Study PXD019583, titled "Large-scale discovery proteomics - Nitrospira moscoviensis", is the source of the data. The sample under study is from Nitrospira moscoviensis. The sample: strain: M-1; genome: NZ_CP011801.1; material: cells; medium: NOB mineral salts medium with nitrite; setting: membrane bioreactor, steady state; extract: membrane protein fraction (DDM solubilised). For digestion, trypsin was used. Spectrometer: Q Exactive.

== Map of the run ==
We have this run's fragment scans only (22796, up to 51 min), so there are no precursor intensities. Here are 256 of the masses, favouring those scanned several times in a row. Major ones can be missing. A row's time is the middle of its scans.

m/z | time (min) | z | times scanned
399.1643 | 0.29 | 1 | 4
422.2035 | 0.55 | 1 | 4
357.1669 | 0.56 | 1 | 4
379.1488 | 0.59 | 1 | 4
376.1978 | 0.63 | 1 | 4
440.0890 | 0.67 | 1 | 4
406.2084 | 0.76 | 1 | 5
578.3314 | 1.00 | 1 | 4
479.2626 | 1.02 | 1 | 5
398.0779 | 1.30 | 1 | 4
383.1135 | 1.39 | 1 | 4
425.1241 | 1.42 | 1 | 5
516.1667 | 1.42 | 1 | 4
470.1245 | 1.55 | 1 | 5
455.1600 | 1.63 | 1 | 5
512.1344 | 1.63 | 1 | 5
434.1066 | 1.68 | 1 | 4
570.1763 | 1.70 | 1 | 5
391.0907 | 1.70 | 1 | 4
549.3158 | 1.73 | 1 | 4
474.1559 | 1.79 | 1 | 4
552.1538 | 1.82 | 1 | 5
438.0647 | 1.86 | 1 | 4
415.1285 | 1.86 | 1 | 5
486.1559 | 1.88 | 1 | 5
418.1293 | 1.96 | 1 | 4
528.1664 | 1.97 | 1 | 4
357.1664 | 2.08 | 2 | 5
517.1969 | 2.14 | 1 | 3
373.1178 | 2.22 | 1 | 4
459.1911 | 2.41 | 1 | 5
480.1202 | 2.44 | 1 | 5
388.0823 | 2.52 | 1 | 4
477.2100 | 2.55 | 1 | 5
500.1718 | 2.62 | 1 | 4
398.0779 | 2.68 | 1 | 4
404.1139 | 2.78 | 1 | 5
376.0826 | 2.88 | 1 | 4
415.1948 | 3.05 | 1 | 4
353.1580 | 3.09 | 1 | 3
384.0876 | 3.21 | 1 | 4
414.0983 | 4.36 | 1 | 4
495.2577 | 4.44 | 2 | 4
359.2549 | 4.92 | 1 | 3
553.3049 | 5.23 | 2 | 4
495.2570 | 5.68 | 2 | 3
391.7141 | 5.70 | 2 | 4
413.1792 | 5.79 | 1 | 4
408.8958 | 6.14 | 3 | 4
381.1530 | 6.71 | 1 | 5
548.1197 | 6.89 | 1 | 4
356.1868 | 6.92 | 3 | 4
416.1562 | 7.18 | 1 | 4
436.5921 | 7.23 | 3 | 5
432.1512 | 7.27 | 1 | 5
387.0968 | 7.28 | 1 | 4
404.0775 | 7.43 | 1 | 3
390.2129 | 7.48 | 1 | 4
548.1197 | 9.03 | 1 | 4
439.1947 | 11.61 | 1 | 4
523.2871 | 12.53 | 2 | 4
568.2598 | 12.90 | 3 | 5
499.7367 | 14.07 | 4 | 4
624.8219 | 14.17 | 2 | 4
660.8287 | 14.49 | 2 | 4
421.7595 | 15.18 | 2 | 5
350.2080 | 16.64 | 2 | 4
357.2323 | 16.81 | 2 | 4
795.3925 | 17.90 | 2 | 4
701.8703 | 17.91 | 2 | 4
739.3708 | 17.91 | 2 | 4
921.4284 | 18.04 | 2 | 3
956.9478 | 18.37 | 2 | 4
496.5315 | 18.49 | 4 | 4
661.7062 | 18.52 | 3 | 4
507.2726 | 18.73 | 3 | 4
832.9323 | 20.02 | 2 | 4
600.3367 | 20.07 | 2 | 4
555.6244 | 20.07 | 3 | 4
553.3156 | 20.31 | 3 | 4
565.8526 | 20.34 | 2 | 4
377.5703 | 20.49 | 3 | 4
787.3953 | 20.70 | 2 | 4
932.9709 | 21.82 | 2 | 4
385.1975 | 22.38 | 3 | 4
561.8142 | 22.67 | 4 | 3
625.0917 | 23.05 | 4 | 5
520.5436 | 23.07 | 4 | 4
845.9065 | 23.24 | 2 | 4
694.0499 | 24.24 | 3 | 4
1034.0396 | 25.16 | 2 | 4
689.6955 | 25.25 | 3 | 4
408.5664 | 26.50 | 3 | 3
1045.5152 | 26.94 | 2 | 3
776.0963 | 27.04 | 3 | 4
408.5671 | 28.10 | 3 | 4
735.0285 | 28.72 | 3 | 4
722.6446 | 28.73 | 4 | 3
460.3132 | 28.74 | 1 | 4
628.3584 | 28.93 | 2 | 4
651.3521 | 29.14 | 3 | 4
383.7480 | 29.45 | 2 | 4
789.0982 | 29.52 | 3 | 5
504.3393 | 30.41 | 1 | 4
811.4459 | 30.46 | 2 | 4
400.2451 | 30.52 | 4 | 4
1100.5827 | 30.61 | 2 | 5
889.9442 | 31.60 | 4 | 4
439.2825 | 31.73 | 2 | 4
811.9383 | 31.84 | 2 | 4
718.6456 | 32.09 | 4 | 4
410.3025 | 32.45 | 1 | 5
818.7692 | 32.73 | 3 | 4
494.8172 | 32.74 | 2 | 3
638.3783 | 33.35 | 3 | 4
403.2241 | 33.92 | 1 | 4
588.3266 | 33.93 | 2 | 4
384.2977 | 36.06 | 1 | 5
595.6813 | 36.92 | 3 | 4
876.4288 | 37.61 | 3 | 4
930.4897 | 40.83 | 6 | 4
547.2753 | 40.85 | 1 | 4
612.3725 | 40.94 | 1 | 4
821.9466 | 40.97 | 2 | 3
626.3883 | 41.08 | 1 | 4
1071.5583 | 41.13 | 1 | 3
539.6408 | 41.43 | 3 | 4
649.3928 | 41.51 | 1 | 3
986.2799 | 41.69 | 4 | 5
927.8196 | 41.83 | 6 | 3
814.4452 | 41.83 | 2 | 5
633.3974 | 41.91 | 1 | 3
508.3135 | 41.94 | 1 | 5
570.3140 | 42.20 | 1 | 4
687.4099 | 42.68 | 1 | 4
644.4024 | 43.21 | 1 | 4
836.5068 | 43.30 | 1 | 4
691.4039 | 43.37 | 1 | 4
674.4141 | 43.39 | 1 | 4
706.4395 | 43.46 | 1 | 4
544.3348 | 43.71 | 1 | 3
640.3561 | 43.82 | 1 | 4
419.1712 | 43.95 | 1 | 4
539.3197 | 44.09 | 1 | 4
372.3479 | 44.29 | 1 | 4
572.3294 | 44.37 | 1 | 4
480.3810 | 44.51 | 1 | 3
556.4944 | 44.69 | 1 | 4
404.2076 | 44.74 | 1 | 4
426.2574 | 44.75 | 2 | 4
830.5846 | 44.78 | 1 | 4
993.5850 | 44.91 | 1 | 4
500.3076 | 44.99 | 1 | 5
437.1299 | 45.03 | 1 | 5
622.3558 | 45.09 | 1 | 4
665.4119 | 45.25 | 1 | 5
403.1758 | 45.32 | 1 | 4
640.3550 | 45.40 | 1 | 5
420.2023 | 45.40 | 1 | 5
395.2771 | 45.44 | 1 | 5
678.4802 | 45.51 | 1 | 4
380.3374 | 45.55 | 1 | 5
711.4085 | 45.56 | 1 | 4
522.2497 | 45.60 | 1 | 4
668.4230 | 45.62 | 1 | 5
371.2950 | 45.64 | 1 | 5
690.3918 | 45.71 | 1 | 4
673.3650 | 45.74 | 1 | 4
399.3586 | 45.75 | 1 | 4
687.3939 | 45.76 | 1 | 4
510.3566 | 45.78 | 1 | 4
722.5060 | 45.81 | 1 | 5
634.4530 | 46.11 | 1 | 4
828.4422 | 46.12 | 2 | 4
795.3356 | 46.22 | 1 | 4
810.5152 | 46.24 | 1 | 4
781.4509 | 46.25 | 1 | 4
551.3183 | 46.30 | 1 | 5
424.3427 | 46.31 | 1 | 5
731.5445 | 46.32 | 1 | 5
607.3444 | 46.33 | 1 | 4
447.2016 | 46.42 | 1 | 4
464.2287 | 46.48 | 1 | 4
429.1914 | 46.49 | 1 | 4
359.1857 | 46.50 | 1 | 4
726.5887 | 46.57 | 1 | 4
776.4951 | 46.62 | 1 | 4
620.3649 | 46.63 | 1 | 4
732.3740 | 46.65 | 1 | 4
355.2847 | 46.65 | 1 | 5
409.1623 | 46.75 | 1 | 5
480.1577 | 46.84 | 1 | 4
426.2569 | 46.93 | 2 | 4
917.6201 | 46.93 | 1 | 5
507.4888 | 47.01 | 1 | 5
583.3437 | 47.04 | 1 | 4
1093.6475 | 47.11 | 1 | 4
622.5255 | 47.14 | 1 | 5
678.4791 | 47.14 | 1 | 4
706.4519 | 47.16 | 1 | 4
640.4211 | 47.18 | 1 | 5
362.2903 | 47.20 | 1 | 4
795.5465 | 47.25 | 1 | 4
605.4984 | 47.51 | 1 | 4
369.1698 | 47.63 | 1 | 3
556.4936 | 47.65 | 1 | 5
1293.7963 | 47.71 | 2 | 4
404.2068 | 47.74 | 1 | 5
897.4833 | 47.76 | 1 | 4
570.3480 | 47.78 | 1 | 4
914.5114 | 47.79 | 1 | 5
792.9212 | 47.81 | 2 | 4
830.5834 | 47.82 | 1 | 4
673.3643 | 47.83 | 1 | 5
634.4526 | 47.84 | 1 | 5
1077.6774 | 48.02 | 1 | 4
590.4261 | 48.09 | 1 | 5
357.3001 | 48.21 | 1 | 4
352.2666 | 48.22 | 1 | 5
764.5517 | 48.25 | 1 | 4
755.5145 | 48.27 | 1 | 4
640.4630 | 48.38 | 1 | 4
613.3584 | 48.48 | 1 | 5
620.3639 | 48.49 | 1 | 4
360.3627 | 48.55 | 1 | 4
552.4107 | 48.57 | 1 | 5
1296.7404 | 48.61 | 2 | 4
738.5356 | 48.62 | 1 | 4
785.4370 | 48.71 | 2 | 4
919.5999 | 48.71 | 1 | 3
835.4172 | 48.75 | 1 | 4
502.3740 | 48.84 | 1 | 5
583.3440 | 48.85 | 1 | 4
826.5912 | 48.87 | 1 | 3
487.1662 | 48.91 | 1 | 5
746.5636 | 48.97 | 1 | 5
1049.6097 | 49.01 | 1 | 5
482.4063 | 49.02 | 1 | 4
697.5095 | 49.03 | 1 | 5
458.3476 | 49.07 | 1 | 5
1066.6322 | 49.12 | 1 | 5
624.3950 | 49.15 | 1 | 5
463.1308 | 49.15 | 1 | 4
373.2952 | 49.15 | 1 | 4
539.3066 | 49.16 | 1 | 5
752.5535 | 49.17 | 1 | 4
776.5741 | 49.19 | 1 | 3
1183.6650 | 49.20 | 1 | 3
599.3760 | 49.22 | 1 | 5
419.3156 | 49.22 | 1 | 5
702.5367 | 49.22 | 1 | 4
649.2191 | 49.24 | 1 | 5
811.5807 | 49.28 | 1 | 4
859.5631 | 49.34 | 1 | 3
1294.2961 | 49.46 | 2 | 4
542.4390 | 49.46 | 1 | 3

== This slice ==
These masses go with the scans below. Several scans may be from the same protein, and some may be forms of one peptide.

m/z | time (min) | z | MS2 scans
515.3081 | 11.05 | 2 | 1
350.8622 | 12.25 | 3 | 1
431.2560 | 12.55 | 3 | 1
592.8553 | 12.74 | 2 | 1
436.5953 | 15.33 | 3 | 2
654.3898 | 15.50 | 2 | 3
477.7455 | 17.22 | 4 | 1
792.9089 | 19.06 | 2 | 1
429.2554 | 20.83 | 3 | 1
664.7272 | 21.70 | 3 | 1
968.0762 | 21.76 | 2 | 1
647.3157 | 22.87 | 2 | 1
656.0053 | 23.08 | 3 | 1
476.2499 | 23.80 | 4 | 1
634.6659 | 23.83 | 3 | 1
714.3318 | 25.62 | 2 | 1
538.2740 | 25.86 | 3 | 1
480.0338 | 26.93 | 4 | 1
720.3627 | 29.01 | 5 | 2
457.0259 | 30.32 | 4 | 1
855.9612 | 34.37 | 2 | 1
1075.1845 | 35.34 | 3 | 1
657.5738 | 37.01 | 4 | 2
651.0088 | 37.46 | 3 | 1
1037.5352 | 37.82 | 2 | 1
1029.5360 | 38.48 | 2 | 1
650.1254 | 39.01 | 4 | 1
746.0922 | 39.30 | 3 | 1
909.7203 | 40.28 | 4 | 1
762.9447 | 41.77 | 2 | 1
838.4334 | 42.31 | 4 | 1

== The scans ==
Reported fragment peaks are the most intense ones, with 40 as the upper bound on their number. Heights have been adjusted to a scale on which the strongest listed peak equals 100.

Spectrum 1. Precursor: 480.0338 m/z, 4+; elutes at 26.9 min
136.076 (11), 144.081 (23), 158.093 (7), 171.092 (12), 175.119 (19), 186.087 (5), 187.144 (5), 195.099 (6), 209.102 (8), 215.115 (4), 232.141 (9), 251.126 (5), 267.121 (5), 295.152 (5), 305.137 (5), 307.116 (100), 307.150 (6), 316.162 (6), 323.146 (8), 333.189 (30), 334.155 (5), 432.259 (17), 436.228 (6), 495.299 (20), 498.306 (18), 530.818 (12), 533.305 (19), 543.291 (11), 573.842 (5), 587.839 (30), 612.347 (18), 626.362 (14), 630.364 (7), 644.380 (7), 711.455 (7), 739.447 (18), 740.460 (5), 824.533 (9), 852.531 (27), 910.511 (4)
Marked peaks:
ion	m/z
y1-NH3	158.09
y1	175.12
int. AN	186.09
int. HA	209.10
y2-NH3	215.12
y2	232.14
y3-NH3	316.16
int. HAN	323.15
y3	333.19
y4	432.26
int. LHAN	436.23
b9++	495.30
b4	498.31
b10++	530.82
y5	533.31
b11++	587.84
y6-H2O	612.35
b6	626.36
y6	630.36
b12++	644.38
a7	711.46
b7	739.45
a8	824.53
b8	852.53
y9-H2O	910.51
Rank 1: RLLDAGLLHANLPTVTGR [secure]
Protein: Dihydroxy-acid dehydratase (ilvD, A0A0K2GGT9)

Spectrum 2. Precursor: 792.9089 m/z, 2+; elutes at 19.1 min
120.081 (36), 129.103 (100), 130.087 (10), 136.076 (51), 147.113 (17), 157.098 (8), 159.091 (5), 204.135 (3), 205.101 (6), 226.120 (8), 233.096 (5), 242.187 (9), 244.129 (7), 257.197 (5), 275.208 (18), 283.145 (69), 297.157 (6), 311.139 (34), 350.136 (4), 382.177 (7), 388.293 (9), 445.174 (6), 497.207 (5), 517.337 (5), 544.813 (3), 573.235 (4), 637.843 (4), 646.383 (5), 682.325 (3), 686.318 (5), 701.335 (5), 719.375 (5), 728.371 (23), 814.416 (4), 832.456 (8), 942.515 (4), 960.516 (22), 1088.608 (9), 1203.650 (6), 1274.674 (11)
Marked peaks:
ion	m/z
imm. F	120.08
y1-H2O	129.10
y1-NH3	130.09
imm. Y	136.08
y1	147.11
imm. W	159.09
int. LK	242.19
int. DK	244.13
y2-H2O	257.20
y2	275.21
a2	283.15
b2	311.14
int. YAD	350.14
b3	382.18
y3	388.29
int. WEE	445.17
b4	497.21
y4	517.34
y9++	544.81
y11++	637.84
y5	646.38
b6	682.33
y12++	719.38
y6	832.46
y8-H2O	942.52
y8	960.52
y9	1088.61
y10	1203.65
y11	1274.67
Rank 1: FYADKGAWEELKK [secure]
Protein: Uncharacterized protein (NITMOv2_4475, A0A0K2GIZ3)

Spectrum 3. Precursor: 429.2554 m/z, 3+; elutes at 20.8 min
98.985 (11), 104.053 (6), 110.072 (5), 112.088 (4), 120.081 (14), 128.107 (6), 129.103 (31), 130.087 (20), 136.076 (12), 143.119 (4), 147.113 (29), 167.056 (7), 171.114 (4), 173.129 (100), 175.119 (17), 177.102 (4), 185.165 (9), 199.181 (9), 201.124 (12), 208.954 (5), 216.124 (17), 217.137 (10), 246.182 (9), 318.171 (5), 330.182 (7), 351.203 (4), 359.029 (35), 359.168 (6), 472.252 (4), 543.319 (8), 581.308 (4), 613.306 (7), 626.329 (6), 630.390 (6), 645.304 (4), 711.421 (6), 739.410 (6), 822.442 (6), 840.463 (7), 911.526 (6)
Marked peaks:
ion	m/z
imm. R-NH3	112.09
y1-H2O	129.10
y1-NH3	130.09
y1	147.11
a2	173.13
b2	201.12
y2	246.18
int. SDR	359.17
int. LSDR	472.25
y10++	543.32
Rank 1: SLSDRLPGITVK [probable]
Protein: Uncharacterized protein (NITMOv2_3176, A0A0K2GF38)

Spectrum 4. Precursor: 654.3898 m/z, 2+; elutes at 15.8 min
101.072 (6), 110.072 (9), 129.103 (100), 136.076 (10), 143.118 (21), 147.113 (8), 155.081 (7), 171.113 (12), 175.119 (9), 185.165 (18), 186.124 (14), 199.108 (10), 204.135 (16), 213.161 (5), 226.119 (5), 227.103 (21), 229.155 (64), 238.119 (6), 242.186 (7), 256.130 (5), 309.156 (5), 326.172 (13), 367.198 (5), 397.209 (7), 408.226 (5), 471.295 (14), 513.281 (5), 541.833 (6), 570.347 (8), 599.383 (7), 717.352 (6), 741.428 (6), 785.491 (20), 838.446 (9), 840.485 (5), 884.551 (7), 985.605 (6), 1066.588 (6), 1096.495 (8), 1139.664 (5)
Marked peaks:
ion	m/z
imm. Q	101.07
y2	229.16
b2	242.19
y8	741.43
y9	840.49
y11	1066.59
Rank 1: KLPEVAGAQGKPL [favoured]
Protein: Uncharacterized protein (NITMOv2_4475, A0A0K2GIZ3), if the peptide is right

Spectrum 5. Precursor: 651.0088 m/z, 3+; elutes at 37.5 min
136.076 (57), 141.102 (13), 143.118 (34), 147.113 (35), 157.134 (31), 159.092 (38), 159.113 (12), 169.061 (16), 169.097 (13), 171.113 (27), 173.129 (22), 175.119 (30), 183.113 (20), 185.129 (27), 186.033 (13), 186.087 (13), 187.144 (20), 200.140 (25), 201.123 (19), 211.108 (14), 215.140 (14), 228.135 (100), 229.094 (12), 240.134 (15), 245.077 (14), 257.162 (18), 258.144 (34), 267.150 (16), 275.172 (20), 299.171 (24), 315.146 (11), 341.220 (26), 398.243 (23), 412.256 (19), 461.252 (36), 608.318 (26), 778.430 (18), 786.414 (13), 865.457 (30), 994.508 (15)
Marked peaks:
ion	m/z
int. AV-CO	143.12
y1	147.11
int. IA-CO	157.13
imm. W	159.09
int. AV	171.11
int. IA	185.13
int. NA	186.09
a2	200.14
b2-NH3	211.11
b2	228.14
int. GGN	229.09
y2-H2O	257.16
y2-NH3	258.14
y2	275.17
int. NIA	299.17
int. WQ	315.15
b3	341.22
int. NIAV	398.24
b4	412.26
y3	461.25
y4	608.32
y6	778.43
y7	865.46
y8	994.51
Rank 1: INIAVFGGNAESGLFWQK [secure]
Protein: Uncharacterized protein (NITMOv2_4475, A0A0K2GIZ3)

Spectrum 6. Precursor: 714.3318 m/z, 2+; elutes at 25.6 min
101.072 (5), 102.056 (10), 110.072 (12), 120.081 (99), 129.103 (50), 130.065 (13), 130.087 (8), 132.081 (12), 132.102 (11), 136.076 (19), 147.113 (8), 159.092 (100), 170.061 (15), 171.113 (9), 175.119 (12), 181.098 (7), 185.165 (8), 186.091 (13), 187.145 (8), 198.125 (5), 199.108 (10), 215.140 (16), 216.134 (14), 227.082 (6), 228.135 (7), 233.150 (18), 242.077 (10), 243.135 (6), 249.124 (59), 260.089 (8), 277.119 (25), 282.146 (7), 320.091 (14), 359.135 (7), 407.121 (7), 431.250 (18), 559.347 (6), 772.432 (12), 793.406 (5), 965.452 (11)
Marked peaks:
ion	m/z
imm. E	102.06
imm. F	120.08
y1	132.10
imm. W	159.09
int. PT-CO	171.11
int. PT-H2O	181.10
int. SK-H2O	198.13
int. PT	199.11
y2-H2O	215.14
int. SK	216.13
y2	233.15
a2	249.12
b2	277.12
int. GDM[+15.9949]	320.09
int. WGD	359.14
int. GDM[+15.9949]S	407.12
y4	431.25
y5	559.35
y7	793.41
Rank 1: FEWGDM[+15.9949]SKPTTL [secure]
Protein: Uncharacterized protein (NITMOv2_4475, A0A0K2GIZ3)

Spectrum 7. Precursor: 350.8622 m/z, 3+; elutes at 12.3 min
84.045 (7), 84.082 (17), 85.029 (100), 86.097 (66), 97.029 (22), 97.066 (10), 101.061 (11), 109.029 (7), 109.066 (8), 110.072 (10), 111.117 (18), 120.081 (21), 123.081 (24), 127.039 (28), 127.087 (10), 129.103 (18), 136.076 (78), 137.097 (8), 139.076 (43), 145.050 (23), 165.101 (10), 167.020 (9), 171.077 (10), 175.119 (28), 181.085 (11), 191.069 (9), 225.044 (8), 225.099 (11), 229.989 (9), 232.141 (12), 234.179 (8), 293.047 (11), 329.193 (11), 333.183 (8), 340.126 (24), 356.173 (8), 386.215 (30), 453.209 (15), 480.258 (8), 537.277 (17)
Marked peaks:
ion	m/z
imm. L/I	86.10
imm. H	110.07
y3++	165.10
y1	175.12
b2	225.10
y2	232.14
y3	329.19
b6++	333.18
b3	340.13
y4	386.22
b4	453.21
Rank 1: SHDLLVGPGR [secure]
Protein: Dihydroxy-acid dehydratase (ilvD, A0A0K2GGT9)

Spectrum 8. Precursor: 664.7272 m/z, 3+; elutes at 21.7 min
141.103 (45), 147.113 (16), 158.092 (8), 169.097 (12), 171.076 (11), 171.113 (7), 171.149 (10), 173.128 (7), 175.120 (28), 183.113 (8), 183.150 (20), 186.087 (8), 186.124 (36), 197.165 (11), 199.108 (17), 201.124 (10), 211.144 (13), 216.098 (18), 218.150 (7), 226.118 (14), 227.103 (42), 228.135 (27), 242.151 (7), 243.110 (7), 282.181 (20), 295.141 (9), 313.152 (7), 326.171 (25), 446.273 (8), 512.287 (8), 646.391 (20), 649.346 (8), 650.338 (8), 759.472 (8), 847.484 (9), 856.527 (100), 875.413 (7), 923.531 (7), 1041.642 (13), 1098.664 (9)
Marked peaks:
ion	m/z
b2-H2O++	141.10
y1-NH3	158.09
int. VA	171.11
int. LS-CO	173.13
y1	175.12
int. LS-H2O	183.11
int. LP-CO	183.15
int. QG	186.09
b1	186.12
int. PE-CO	199.11
int. LS	201.12
int. LP	211.14
int. PE	227.10
int. VAG	228.14
b2-NH3	282.18
int. PEV	326.17
y4	446.27
y6	646.39
y7	759.47
y17++	847.48
y8	856.53
y10	1041.64
Rank 1: [+57.0215]-KLPEVAGAQGKPLSISALR [outside chance]; else K[+57.0215]LPEVAGAQGKPLSISALR [outside chance]
The fragments leave the site open.
Protein: Uncharacterized protein (NITMOv2_4475, A0A0K2GIZ3), if the peptide is right

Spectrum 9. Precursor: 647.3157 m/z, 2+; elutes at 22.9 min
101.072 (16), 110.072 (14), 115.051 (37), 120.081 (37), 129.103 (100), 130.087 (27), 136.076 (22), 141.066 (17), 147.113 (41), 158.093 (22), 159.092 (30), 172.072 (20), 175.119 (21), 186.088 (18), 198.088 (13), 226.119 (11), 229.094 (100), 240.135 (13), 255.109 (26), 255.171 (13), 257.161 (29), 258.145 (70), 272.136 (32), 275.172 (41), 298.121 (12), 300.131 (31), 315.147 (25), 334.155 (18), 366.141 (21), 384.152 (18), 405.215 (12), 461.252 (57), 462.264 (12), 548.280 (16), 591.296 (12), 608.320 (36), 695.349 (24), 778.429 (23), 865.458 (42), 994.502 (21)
Compared with scan 5, this peptide measures about 657.39 Da lighter. Recurring here: scan 5's y1, y2, y3, y4, y6, y7 and y8.
Marked peaks:
ion	m/z
imm. Q	101.07
b2	115.05
imm. F	120.08
y1-H2O	129.10
y1-NH3	130.09
y1	147.11
int. NA-CO	158.09
imm. W	159.09
int. GN	172.07
int. NA	186.09
b3	229.09
y2-H2O	257.16
y2-NH3	258.15
a4	272.14
y2	275.17
b4	300.13
int. WQ	315.15
int. FW	334.16
int. SGLF	405.22
y3	461.25
y4-NH3	591.30
y4	608.32
y6	778.43
y7	865.46
y8	994.50
Rank 1: GGNAESGLFWQK [secure]
Protein: Uncharacterized protein (NITMOv2_4475, A0A0K2GIZ3)

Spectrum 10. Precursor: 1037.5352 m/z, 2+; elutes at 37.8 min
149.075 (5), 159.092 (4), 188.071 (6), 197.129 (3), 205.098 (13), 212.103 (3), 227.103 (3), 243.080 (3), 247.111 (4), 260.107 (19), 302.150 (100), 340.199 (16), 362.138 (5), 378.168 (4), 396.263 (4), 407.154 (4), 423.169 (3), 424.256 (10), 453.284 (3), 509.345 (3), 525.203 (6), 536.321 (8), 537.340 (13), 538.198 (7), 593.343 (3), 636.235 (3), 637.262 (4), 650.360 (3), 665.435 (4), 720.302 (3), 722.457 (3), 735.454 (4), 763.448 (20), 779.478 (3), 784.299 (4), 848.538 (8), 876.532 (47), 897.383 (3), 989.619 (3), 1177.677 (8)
Marked peaks:
ion	m/z
imm. W	159.09
int. PV	197.13
y1	205.10
int. PGG	212.10
b2-NH3	243.08
int. VM[+15.9949]	247.11
b2	260.11
y2	302.15
int. PGGK	340.20
int. DVM[+15.9949]	362.14
int. YDV	378.17
int. QYD	407.15
b3	423.17
int. PVGGL	424.26
int. YDVM[+15.9949]	525.20
int. PGGKPV	536.32
int. PVGGLI	537.34
b4	538.20
b5	637.26
b6-CH4SO	720.30
b6	784.30
b7	897.38
y12	1177.68
Rank 1: MQYDVM[+15.9949]IPGGKPVGGLIPW [probable]
Protein: Uncharacterized protein (NITMOv2_4475, A0A0K2GIZ3)

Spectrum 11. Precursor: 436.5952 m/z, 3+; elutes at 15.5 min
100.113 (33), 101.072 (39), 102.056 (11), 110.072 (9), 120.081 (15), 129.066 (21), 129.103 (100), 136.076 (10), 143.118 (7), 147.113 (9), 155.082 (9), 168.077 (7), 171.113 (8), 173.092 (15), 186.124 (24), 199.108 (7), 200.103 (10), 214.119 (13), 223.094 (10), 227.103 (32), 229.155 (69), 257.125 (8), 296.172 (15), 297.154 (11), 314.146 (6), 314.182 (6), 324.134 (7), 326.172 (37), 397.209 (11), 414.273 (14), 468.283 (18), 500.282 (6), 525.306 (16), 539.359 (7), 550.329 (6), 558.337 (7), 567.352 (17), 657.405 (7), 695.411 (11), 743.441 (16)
Marked peaks:
ion	m/z
imm. Q	101.07
imm. E	102.06
int. AGA	200.10
y2	229.16
int. GAQ	257.13
int. GAQG	314.15
int. QGK	314.18
int. PEV	326.17
int. PEVA	397.21
y4	414.27
b4	468.28
y5-NH3	525.31
a5	539.36
b5-NH3	550.33
b5	567.35
b7	695.41
Rank 1: KLPEVAGAQGKPL [probable]
Protein: Uncharacterized protein (NITMOv2_4475, A0A0K2GIZ3)

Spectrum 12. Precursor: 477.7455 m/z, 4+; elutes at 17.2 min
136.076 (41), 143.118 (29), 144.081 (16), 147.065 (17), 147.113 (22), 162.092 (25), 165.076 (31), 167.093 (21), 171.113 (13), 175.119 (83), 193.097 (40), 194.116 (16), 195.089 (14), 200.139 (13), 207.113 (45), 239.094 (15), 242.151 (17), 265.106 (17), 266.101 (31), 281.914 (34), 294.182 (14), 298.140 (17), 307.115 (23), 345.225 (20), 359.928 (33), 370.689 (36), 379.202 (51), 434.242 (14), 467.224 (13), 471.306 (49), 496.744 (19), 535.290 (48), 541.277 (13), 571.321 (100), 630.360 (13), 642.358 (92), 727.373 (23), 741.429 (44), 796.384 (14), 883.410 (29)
Marked peaks:
ion	m/z
y1	175.12
a2	207.11
int. APE	298.14
y3	345.23
y5	571.32
y6	642.36
y7	741.43
Rank 1: FSGATHGLMAGHVAPEAVR [probable]
Protein: Dihydroxy-acid dehydratase (ilvD, A0A0K2GGT9)

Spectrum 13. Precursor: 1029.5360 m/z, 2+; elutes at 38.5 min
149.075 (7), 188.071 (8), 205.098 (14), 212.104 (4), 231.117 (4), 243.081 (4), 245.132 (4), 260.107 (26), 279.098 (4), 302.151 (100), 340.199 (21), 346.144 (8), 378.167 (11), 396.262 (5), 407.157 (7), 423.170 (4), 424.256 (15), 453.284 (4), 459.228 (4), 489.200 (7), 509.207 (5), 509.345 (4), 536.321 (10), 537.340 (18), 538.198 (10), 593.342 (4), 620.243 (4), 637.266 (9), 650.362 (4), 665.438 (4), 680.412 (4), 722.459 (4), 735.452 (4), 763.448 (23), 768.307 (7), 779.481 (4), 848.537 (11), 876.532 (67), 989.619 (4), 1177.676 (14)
Marked peaks: nothing assigned
Rank 1: no confident match

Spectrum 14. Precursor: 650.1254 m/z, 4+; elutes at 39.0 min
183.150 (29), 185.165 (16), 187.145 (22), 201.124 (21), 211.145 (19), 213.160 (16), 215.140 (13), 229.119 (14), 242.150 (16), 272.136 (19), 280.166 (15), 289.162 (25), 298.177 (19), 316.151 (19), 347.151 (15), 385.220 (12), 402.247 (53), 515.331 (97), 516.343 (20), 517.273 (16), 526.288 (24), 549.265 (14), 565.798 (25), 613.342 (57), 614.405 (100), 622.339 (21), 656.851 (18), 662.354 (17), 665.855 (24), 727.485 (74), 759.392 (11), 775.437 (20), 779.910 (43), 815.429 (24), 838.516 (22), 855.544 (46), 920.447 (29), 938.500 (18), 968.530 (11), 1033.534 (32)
Marked peaks:
ion	m/z
int. LP-CO	183.15
int. LV-CO	185.17
int. IS	201.12
int. LP	211.15
int. LV	213.16
int. LD	229.12
int. LQ	242.15
y2-NH3	272.14
int. PIS-H2O	280.17
y2	289.16
int. PIS	298.18
int. SLD	316.15
y3-NH3	385.22
y3	402.25
y4	515.33
b8++	517.27
int. PISLD	526.29
b9++	565.80
y5	614.41
b10++	622.34
b11-H2O++	656.85
b11++	665.86
y6	727.49
b13++	779.91
b14++	815.43
y7-NH3	838.52
y7	855.54
b7	920.45
b8	1033.53
Rank 1: KEDRYLDLPISLDALQLVLLNR [secure]
Protein: Uncharacterized protein (NITMOv2_3176, A0A0K2GF38)

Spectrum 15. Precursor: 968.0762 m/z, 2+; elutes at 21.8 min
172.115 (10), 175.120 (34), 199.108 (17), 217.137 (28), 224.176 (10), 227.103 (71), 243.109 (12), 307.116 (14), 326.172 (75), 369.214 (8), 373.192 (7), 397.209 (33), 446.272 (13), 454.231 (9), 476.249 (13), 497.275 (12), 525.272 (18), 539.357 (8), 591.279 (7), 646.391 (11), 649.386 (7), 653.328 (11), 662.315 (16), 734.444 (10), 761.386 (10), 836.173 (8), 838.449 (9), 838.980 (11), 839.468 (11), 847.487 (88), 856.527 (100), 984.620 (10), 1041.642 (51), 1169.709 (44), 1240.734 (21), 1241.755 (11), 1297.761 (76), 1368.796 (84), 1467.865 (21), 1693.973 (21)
Marked peaks:
ion	m/z
y1	175.12
int. PE-CO	199.11
b2-H2O	224.18
int. PE	227.10
int. PEV	326.17
int. PEVA	397.21
y4	446.27
int. PEVAG	454.23
y6	646.39
y13++	649.39
y15++	734.44
y17-NH3++	838.98
y17++	847.49
y8	856.53
y9	984.62
y10	1041.64
y11	1169.71
y12	1240.73
y13	1297.76
y14	1368.80
y15	1467.87
y17	1693.97
Rank 1: KLPEVAGAQGKPLSISALR [secure]
Protein: Uncharacterized protein (NITMOv2_4475, A0A0K2GIZ3)

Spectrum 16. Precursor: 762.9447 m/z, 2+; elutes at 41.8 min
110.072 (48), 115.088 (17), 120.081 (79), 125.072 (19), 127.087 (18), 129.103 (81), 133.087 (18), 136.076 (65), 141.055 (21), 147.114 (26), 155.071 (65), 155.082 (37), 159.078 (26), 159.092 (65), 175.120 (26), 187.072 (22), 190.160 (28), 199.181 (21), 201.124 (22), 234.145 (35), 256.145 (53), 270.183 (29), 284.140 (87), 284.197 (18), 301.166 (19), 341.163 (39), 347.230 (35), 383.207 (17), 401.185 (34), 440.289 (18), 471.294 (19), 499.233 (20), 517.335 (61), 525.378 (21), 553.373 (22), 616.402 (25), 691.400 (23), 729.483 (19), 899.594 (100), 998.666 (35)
Marked peaks:
ion	m/z
y1-H2O	129.10
y1	147.11
a2	159.08
imm. W	159.09
b2	187.07
y2	234.15
int. VGL	270.18
int. GLL	284.20
int. GPW	341.16
y3	347.23
int. PWV	383.21
y5	517.34
y6	616.40
y7	729.48
y9	899.59
y10	998.67
Rank 1: DAGPWVGLLVGLLSK [secure]
Protein: Uncharacterized protein (NITMOv2_3176, A0A0K2GF38)

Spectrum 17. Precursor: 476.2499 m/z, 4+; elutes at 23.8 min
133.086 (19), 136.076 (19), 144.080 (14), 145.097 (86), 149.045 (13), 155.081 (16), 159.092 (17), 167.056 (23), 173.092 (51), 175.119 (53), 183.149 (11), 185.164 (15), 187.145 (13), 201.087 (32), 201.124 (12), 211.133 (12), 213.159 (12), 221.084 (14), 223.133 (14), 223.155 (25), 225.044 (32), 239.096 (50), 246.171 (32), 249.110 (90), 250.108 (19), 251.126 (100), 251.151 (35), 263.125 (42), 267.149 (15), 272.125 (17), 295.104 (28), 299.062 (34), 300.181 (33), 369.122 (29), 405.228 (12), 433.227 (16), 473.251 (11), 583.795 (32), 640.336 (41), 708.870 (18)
Marked peaks:
ion	m/z
imm. Y	136.08
a2	145.10
b2-H2O	155.08
b2	173.09
y1	175.12
int. AEA	272.13
y6++	433.23
y9++	583.80
b12++	640.34
y11++	708.87
Rank 1: TAEALHLTAELEEYRR [probable]
Protein: Uncharacterized protein (NITMOv2_3176, A0A0K2GF38)

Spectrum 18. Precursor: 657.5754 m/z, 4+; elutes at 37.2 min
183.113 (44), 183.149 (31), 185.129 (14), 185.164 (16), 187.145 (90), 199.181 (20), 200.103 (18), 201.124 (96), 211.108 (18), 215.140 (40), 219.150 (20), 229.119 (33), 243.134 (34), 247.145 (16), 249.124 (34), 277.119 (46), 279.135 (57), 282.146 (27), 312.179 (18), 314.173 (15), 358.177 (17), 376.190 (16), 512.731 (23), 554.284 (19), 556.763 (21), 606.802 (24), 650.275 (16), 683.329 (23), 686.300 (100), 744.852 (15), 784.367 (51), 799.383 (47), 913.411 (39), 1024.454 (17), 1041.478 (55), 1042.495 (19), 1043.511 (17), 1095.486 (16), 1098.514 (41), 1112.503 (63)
Marked peaks:
ion	m/z
int. AQ	200.10
a2	201.12
b2-H2O	211.11
int. IE-CO	215.14
int. FV-CO	219.15
b2	229.12
int. IE	243.13
int. FV	247.15
int. EF-CO	249.12
int. EF	277.12
int. PPS	282.15
y2	312.18
int. EFV-H2O	358.18
int. EFV	376.19
y8-NH3++	512.73
y4	554.28
y9++	556.76
y5	683.33
y6	784.37
b8	799.38
y7	913.41
y8-NH3	1024.45
y8	1041.48
y9-NH3	1095.49
y9	1112.50
Rank 1: EVPPSSTTDLIEFVAQETEQNHR [probable]
Protein: Uncharacterized protein (NITMOv2_4475, A0A0K2GIZ3)

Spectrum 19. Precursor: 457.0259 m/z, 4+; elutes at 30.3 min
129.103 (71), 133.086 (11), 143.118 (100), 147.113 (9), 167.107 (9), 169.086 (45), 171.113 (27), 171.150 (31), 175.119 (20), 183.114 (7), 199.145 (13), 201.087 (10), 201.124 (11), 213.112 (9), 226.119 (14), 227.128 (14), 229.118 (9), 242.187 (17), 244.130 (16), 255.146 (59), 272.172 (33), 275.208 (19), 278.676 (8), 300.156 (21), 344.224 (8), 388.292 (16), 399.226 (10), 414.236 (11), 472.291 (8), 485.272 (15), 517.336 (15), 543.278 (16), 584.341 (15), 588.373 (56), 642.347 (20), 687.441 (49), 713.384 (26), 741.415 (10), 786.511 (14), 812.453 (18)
Marked peaks: nothing assigned
Rank 1: unknown

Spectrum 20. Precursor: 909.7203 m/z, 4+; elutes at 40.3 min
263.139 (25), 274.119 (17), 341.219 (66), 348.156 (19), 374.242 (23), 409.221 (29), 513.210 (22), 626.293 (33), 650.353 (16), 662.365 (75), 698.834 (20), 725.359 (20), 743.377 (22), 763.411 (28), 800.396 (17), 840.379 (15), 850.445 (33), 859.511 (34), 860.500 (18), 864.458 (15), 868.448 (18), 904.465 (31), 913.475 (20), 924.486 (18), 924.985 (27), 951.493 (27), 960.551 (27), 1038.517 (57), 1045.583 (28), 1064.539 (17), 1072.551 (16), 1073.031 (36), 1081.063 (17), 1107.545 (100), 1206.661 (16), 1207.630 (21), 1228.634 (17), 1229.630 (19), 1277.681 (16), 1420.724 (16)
Marked peaks:
ion	m/z
b3	341.22
int. FEA	348.16
y4	374.24
y6	650.35
y8	864.46
b9	1045.58
y20-NH3++	1064.54
y20++	1073.03
b12-H2O	1228.63
b12-NH3	1229.63
y13	1420.72
Rank 1: LNLPSLMLYGGSIMPGTFQGHDVTIQDVFEAVGK isolated at M+1 [uncertain]
Protein: Dihydroxy-acid dehydratase (ilvD, A0A0K2GGT9), if the peptide is right

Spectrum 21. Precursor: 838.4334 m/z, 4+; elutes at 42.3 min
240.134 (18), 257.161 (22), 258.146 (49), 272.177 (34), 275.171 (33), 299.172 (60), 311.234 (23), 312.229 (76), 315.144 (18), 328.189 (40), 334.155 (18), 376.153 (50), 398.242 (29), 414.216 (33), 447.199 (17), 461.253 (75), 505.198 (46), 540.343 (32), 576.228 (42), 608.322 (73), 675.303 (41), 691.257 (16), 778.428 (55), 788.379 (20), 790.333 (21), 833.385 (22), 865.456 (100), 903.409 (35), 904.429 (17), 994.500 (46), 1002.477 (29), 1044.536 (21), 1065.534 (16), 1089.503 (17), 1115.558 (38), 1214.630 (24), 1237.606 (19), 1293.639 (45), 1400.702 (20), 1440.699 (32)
Relative to scan 5, this peptide measures about 1399.70 Da heavier. The peaks in common include that scan's y2, y3, y4, y6, y7 and y8.
Marked peaks:
ion	m/z
y2-H2O	257.16
y2-NH3	258.15
y2	275.17
int. NIA	299.17
b3	312.23
int. WQ	315.14
int. VLD	328.19
int. FW	334.16
int. DPY	376.15
int. NIAV	398.24
int. WIN	414.22
y3	461.25
b5	540.34
int. PYDEA	576.23
y4	608.32
int. PYDEAV	675.30
y6	778.43
y7	865.46
y8	994.50
b9	1044.54
y9	1065.53
b10	1115.56
b11	1214.63
y12	1293.64
b12	1400.70
y13	1440.70
Rank 1: VIVLDPYDEAVWINIAVFGGNAESGLFWQK [secure]
Protein: Uncharacterized protein (NITMOv2_4475, A0A0K2GIZ3)

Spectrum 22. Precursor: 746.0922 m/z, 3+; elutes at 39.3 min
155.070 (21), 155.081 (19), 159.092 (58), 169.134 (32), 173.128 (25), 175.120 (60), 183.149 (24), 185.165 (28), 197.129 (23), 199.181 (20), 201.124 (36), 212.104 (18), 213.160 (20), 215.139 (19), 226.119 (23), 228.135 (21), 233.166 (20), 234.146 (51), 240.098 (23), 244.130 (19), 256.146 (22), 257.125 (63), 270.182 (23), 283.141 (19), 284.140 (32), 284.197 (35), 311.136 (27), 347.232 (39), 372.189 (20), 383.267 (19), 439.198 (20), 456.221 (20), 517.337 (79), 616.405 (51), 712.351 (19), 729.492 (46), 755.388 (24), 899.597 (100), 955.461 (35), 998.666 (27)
Relative to scan 16, this peptide measures about 711.38 Da heavier. The peaks in common include scan 16's y2, y3, y5, y6, y7, y9 and y10.
Marked peaks:
ion	m/z
int. GP	155.08
imm. W	159.09
int. LS-CO	173.13
int. LV-CO	185.17
int. LS	201.12
int. LV	213.16
int. AGP	226.12
y2	234.15
b3-NH3	240.10
int. KD	244.13
int. PW-CO	256.15
b3	257.13
int. VGL	270.18
int. PW	284.14
int. GLL	284.20
y3	347.23
int. AGKD	372.19
int. VGLL	383.27
b5-NH3	439.20
b5	456.22
y5	517.34
y6	616.41
y7	729.49
y9	899.60
b11	955.46
y10	998.67
Rank 1: GAQQAAGKDAGPWVGLLVGLLSK [probable]
Protein: Uncharacterized protein (NITMOv2_3176, A0A0K2GF38)

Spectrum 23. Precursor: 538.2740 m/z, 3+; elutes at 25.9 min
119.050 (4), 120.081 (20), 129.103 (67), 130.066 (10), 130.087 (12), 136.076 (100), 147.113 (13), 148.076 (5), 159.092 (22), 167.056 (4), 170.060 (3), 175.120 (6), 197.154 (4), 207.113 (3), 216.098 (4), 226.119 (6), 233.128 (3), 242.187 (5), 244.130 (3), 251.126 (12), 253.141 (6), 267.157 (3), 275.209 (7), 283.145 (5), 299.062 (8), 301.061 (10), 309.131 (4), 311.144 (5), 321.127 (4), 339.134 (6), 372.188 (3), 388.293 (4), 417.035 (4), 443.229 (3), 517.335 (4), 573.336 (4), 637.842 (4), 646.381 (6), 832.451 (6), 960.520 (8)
Compared with scan 2, the neutral mass is about 28.00 Da heavier. Recurring here: that scan's y1, y2, y3, y4, y5, y6, y8 and y11++. Moved by the same mass: scan 2's b2 to 339.13.
Marked peaks:
ion	m/z
imm. F	120.08
y1-H2O	129.10
y1-NH3	130.09
imm. Y	136.08
y1	147.11
a1	148.08
imm. W	159.09
int. LK	242.19
int. DK	244.13
y2	275.21
b2-H2O	321.13
b2	339.13
int. ADKG	372.19
y3	388.29
y4	517.34
y11++	637.84
y5	646.38
y6	832.45
y8	960.52
Rank 1: [+27.9949]-FYADKGAWEELKK [favoured]
Protein: Uncharacterized protein (NITMOv2_4475, A0A0K2GIZ3), if the peptide is right

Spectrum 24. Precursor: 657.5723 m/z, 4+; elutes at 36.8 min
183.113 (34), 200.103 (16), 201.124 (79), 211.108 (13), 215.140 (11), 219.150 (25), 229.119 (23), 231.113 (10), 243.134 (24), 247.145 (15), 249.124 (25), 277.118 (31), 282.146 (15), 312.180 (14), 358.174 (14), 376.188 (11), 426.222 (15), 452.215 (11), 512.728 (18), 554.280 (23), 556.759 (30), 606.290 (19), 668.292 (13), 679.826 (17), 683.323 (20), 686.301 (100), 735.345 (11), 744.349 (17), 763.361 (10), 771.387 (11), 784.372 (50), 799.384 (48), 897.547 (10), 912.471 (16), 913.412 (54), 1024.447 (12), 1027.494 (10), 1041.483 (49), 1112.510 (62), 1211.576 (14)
Same precursor as scan 18 and at about the same time. The peaks in common include that scan's b8, y2, y4, y5, y6, y7, y9 and y9++.
Marked peaks:
ion	m/z
int. AQ	200.10
a2	201.12
b2-H2O	211.11
int. IE-CO	215.14
int. FV-CO	219.15
b2	229.12
int. IE	243.13
int. FV	247.15
int. EF-CO	249.12
int. EF	277.12
int. PPS	282.15
y2	312.18
int. EFV-H2O	358.17
int. EFV	376.19
y3	426.22
y8-NH3++	512.73
y4	554.28
y9++	556.76
y10++	606.29
y11++	679.83
y5	683.32
y12-H2O++	735.35
y12++	744.35
a8	771.39
y6	784.37
b8	799.38
y7	913.41
y8-NH3	1024.45
b10	1027.49
y9	1112.51
y10	1211.58
Rank 1: EVPPSSTTDLIEFVAQETEQNHR [secure]
Protein: Uncharacterized protein (NITMOv2_4475, A0A0K2GIZ3)

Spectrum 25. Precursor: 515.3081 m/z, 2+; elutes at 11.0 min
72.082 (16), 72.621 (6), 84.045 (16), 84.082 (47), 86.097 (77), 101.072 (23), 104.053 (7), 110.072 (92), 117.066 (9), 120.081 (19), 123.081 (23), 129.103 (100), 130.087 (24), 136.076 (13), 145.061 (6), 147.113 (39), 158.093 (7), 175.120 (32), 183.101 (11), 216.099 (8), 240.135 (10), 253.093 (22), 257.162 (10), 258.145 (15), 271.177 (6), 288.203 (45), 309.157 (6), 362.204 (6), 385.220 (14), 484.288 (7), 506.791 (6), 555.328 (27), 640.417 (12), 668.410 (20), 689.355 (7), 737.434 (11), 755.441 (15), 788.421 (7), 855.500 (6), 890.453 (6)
Marked peaks:
ion	m/z
imm. V	72.08
imm. Q-NH3	84.05
imm. K-NH3	84.08
imm. L/I	86.10
imm. Q	101.07
y1-H2O	129.10
y1-NH3	130.09
y1	147.11
y2-H2O	257.16
y2-NH3	258.15
y3	362.20
b3	385.22
b4	484.29
prec-NH3++	506.79
b5	555.33
a6	640.42
b6	668.41
b7-H2O	737.43
b7	755.44
y8-H2O	855.50
Rank 1: RLDVALSQK [secure]
Protein: Dihydroxy-acid dehydratase (ilvD, A0A0K2GGT9)

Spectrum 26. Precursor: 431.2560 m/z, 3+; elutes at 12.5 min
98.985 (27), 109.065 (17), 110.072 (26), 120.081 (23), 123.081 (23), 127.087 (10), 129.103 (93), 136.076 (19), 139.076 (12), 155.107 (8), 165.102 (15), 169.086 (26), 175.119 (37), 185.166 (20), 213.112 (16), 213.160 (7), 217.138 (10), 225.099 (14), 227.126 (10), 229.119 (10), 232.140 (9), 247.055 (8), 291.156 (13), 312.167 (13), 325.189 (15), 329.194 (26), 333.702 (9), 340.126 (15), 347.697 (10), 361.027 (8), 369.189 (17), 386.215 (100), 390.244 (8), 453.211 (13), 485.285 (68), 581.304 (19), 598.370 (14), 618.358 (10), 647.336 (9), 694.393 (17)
Compared with scan 7, this peptide measures about 241.18 Da heavier. The peaks in common include that scan's y1, y2, y3, y3++ and y4. Shifted by that mass: that scan's b3 to 581.30 (b5 here), b4 to 694.39 (b6 here).
Marked peaks:
ion	m/z
imm. H	110.07
y3++	165.10
y1	175.12
int. LV-CO	185.17
int. LV	213.16
int. SH	225.10
int. DL	229.12
y2	232.14
b5++	291.16
y3-NH3	312.17
y3	329.19
int. SHD	340.13
b6++	347.70
y4-NH3	369.19
y4	386.22
int. SHDL	453.21
y5	485.29
b5	581.30
y6	598.37
b6	694.39
Rank 1: LKSHDLLVGPGR [secure]
Protein: Dihydroxy-acid dehydratase (ilvD, A0A0K2GGT9)

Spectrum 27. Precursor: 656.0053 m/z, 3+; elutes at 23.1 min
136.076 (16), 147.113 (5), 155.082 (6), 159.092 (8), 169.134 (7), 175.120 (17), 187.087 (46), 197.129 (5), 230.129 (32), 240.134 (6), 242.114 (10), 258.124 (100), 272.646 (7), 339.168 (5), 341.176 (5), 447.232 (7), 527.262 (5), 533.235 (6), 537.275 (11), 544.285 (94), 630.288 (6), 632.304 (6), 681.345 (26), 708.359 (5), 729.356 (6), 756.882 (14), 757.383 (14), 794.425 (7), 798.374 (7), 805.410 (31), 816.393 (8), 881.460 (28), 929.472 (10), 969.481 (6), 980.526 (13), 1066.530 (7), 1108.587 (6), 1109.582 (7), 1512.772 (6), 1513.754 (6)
Marked peaks:
ion	m/z
imm. Y	136.08
int. PG	155.08
imm. W	159.09
int. VP-CO	169.13
y1	175.12
int. VP	197.13
a2	230.13
int. PGS	242.11
b2	258.12
y5++	272.65
int. PPGS	339.17
y6++	341.18
y4	447.23
y5-NH3	527.26
int. PGSYQ	533.24
y15+++	537.28
y5	544.29
int. PPGSYQ	630.29
int. PGSYQV	632.30
y6	681.35
y13++	708.36
y14++	756.88
y14++ 13C	757.38
y7	794.43
y15++	805.41
y8	881.46
y9	980.53
y10	1108.59
y10 13C	1109.58
y14	1512.77
Rank 1: AWVPPGSYQVSIHPSGQR [secure]
Protein: Uncharacterized protein (NITMOv2_3176, A0A0K2GF38)

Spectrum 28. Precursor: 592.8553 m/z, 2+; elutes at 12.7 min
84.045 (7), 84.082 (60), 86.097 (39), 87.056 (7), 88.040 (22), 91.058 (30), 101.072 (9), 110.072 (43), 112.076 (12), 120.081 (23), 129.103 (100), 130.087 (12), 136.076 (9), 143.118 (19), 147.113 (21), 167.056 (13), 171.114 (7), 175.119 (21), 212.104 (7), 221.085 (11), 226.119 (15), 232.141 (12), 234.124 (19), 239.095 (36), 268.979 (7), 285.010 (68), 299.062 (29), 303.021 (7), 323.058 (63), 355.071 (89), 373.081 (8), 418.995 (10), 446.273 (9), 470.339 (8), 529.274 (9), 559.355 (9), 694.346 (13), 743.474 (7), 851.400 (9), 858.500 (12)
Marked peaks: nothing assigned
Rank 1: unassigned

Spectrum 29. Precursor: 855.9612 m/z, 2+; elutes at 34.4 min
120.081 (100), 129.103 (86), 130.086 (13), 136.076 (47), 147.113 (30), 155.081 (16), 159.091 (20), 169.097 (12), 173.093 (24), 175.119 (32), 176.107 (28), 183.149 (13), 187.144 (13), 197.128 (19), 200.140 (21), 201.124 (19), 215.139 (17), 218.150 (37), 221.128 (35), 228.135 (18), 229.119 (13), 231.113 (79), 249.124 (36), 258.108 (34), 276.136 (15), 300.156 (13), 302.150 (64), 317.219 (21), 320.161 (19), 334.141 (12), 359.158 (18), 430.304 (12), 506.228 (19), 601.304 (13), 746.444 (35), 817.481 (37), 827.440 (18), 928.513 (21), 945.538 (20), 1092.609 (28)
Marked peaks:
ion	m/z
imm. F	120.08
y1-H2O	129.10
y1-NH3	130.09
y1	147.11
int. TA-H2O	155.08
int. TA	173.09
int. TL-CO	187.14
int. TL-H2O	197.13
y2-H2O	200.14
y2-NH3	201.12
int. TL	215.14
y2	218.15
a2	221.13
int. DL	229.12
b2-H2O	231.11
b2	249.12
int. AAD	258.11
int. FQ	276.14
int. ADL	300.16
b3-H2O	302.15
y3	317.22
b3	320.16
int. TAAD	359.16
y4	430.30
b5	506.23
b6-H2O	601.30
y8	746.44
y9	817.48
y10-NH3	928.51
y10	945.54
y11	1092.61
Rank 1: FTAADLFQAGGTTLVAK [secure]
Protein: Dihydroxy-acid dehydratase (ilvD, A0A0K2GGT9)

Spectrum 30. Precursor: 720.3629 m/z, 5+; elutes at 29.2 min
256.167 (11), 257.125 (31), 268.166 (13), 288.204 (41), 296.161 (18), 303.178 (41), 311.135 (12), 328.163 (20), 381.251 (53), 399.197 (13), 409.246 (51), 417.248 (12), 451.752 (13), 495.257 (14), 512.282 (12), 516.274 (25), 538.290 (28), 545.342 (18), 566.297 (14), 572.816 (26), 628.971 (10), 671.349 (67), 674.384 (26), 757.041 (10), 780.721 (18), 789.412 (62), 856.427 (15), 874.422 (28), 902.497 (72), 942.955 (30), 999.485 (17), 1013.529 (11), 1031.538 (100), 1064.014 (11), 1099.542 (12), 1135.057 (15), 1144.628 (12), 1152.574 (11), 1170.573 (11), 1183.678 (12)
Marked peaks: nothing assigned
Rank 1: not identified

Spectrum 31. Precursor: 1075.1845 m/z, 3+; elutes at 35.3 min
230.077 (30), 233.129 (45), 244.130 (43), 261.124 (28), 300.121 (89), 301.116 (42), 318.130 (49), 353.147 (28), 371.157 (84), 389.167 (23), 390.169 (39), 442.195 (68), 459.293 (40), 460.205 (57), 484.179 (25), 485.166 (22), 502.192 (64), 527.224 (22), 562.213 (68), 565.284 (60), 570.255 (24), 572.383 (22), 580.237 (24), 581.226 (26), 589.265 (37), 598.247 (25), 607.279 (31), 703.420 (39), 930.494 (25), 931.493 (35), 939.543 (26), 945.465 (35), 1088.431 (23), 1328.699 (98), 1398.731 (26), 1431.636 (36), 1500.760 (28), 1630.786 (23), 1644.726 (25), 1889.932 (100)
Marked peaks:
ion	m/z
int. ND	230.08
int. PY-CO	233.13
int. TAA	244.13
int. PY	261.12
b3-H2O	300.12
int. DNA	301.12
b3	318.13
b4-H2O	371.16
b4	389.17
int. PYE	390.17
b5-H2O	442.20
y4	459.29
b5	460.21
int. PYEH	527.22
int. PYEGD	562.21
y5	572.38
b6-H2O	589.27
b6	607.28
y6	703.42
y8	939.54
y16++	945.47
y11	1328.70
b26-NH3++	1431.64
y13	1500.76
y16	1889.93
Rank 1: SETAAFLSNDNALPYEGDPYEHVMINVVK [probable]
Protein: Uncharacterized protein (NITMOv2_3176, A0A0K2GF38)

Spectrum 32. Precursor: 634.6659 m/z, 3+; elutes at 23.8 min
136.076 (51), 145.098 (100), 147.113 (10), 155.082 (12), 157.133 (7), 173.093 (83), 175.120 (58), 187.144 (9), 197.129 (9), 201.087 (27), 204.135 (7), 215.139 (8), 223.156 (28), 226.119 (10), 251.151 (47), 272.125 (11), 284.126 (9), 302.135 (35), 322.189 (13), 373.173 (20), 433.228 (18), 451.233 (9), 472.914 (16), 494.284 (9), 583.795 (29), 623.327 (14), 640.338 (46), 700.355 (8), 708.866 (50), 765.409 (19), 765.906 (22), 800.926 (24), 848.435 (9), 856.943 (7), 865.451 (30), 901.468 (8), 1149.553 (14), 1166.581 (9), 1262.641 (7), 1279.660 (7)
The same neutral mass as scan 17, in a different charge state and at about the same time. Recurring here: that scan's b2, b12++, y1, y6++, y9++ and y11++.
Marked peaks:
ion	m/z
imm. Y	136.08
a2	145.10
b2-H2O	155.08
b2	173.09
y1	175.12
int. LT-CO	187.14
int. LT-H2O	197.13
int. AE	201.09
int. LT	215.14
int. LH-CO	223.16
int. LH	251.15
int. AEA	272.13
b3-H2O	284.13
b3	302.14
int. ALH	322.19
b4	373.17
y6++	433.23
int. EALH	451.23
y3	494.28
y9++	583.80
b12++	640.34
y11-NH3++	700.36
y11++	708.87
y12++	765.41
y12++ 13C	765.91
y13++	800.93
y6-NH3	848.44
y14-NH3++	856.94
y6	865.45
y9-NH3	1149.55
y9	1166.58
y10-NH3	1262.64
b12	1279.66
Rank 1: TAEALHLTAELEEYRR [secure]
Protein: Uncharacterized protein (NITMOv2_3176, A0A0K2GF38)

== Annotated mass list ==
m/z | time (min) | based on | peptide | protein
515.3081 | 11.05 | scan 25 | RLDVALSQK | ilvD
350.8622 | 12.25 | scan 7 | SHDLLVGPGR | ilvD
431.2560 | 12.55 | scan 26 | LKSHDLLVGPGR | ilvD
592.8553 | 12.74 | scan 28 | unknown | -
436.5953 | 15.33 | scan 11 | KLPEVAGAQGKPL | Uncharacterized protein (A0A0K2GIZ3)
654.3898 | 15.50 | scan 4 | KLPEVAGAQGKPL (uncertain) | Uncharacterized protein (A0A0K2GIZ3), if the peptide is right
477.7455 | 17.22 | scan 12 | FSGATHGLMAGHVAPEAVR | ilvD
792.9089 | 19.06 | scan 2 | FYADKGAWEELKK | Uncharacterized protein (A0A0K2GIZ3)
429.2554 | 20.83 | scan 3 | SLSDRLPGITVK | Uncharacterized protein (A0A0K2GF38)
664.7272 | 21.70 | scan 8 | [+57.0215]-KLPEVAGAQGKPLSISALR (only a guess) | Uncharacterized protein (A0A0K2GIZ3), if the peptide is right
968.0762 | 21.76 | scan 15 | KLPEVAGAQGKPLSISALR | Uncharacterized protein (A0A0K2GIZ3)
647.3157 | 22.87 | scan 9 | GGNAESGLFWQK | Uncharacterized protein (A0A0K2GIZ3)
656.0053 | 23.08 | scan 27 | AWVPPGSYQVSIHPSGQR | Uncharacterized protein (A0A0K2GF38)
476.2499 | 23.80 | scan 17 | TAEALHLTAELEEYRR | Uncharacterized protein (A0A0K2GF38)
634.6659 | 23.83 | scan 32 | TAEALHLTAELEEYRR | Uncharacterized protein (A0A0K2GF38)
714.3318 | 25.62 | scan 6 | FEWGDM[+15.9949]SKPTTL | Uncharacterized protein (A0A0K2GIZ3)
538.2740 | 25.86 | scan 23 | [+27.9949]-FYADKGAWEELKK (uncertain) | Uncharacterized protein (A0A0K2GIZ3), if the peptide is right
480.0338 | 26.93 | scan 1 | RLLDAGLLHANLPTVTGR | ilvD
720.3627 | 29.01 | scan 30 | unknown | -
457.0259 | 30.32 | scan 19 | unknown | -
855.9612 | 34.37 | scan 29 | FTAADLFQAGGTTLVAK | ilvD
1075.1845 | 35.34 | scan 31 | SETAAFLSNDNALPYEGDPYEHVMINVVK | Uncharacterized protein (A0A0K2GF38)
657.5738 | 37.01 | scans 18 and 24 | EVPPSSTTDLIEFVAQETEQNHR | Uncharacterized protein (A0A0K2GIZ3)
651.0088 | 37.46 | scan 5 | INIAVFGGNAESGLFWQK | Uncharacterized protein (A0A0K2GIZ3)
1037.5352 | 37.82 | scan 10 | MQYDVM[+15.9949]IPGGKPVGGLIPW | Uncharacterized protein (A0A0K2GIZ3)
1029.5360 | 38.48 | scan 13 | unknown | -
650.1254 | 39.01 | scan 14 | KEDRYLDLPISLDALQLVLLNR | Uncharacterized protein (A0A0K2GF38)
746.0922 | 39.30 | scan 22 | GAQQAAGKDAGPWVGLLVGLLSK | Uncharacterized protein (A0A0K2GF38)
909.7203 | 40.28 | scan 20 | LNLPSLMLYGGSIMPGTFQGHDVTIQDVFEAVGK isolated at M+1 (uncertain) | ilvD, if the peptide is right
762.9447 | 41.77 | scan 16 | DAGPWVGLLVGLLSK | Uncharacterized protein (A0A0K2GF38)
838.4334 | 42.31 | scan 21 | VIVLDPYDEAVWINIAVFGGNAESGLFWQK | Uncharacterized protein (A0A0K2GIZ3)

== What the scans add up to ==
- Scans 1, 7, 12, 25, 26 and 29: 6 peptides of Dihydroxy-acid dehydratase (ilvD, A0A0K2GGT9). These scans cover residues 7-18, 315-349, 472-490 and 511-519 of its 557 residues. Scan 20 may belong here too.
- Scans 2, 5, 6, 9, 10, 11, 15, 18, 21 and 24: 9 peptides of Uncharacterized protein (NITMOv2_4475, A0A0K2GIZ3). These scans cover residues 34-45, 49-78, 87-99, 112-134, 141-159 and 192-210 of its 218 residues. Scans 4, 8 and 23 may belong here too.
- Scans 3, 14, 16, 17, 22, 27, 31 and 32: 7 peptides of Uncharacterized protein (NITMOv2_3176, A0A0K2GF38). These scans cover residues 103-131, 224-239, 270-291, 361-372, 390-412 and 438-455 of its 481 residues.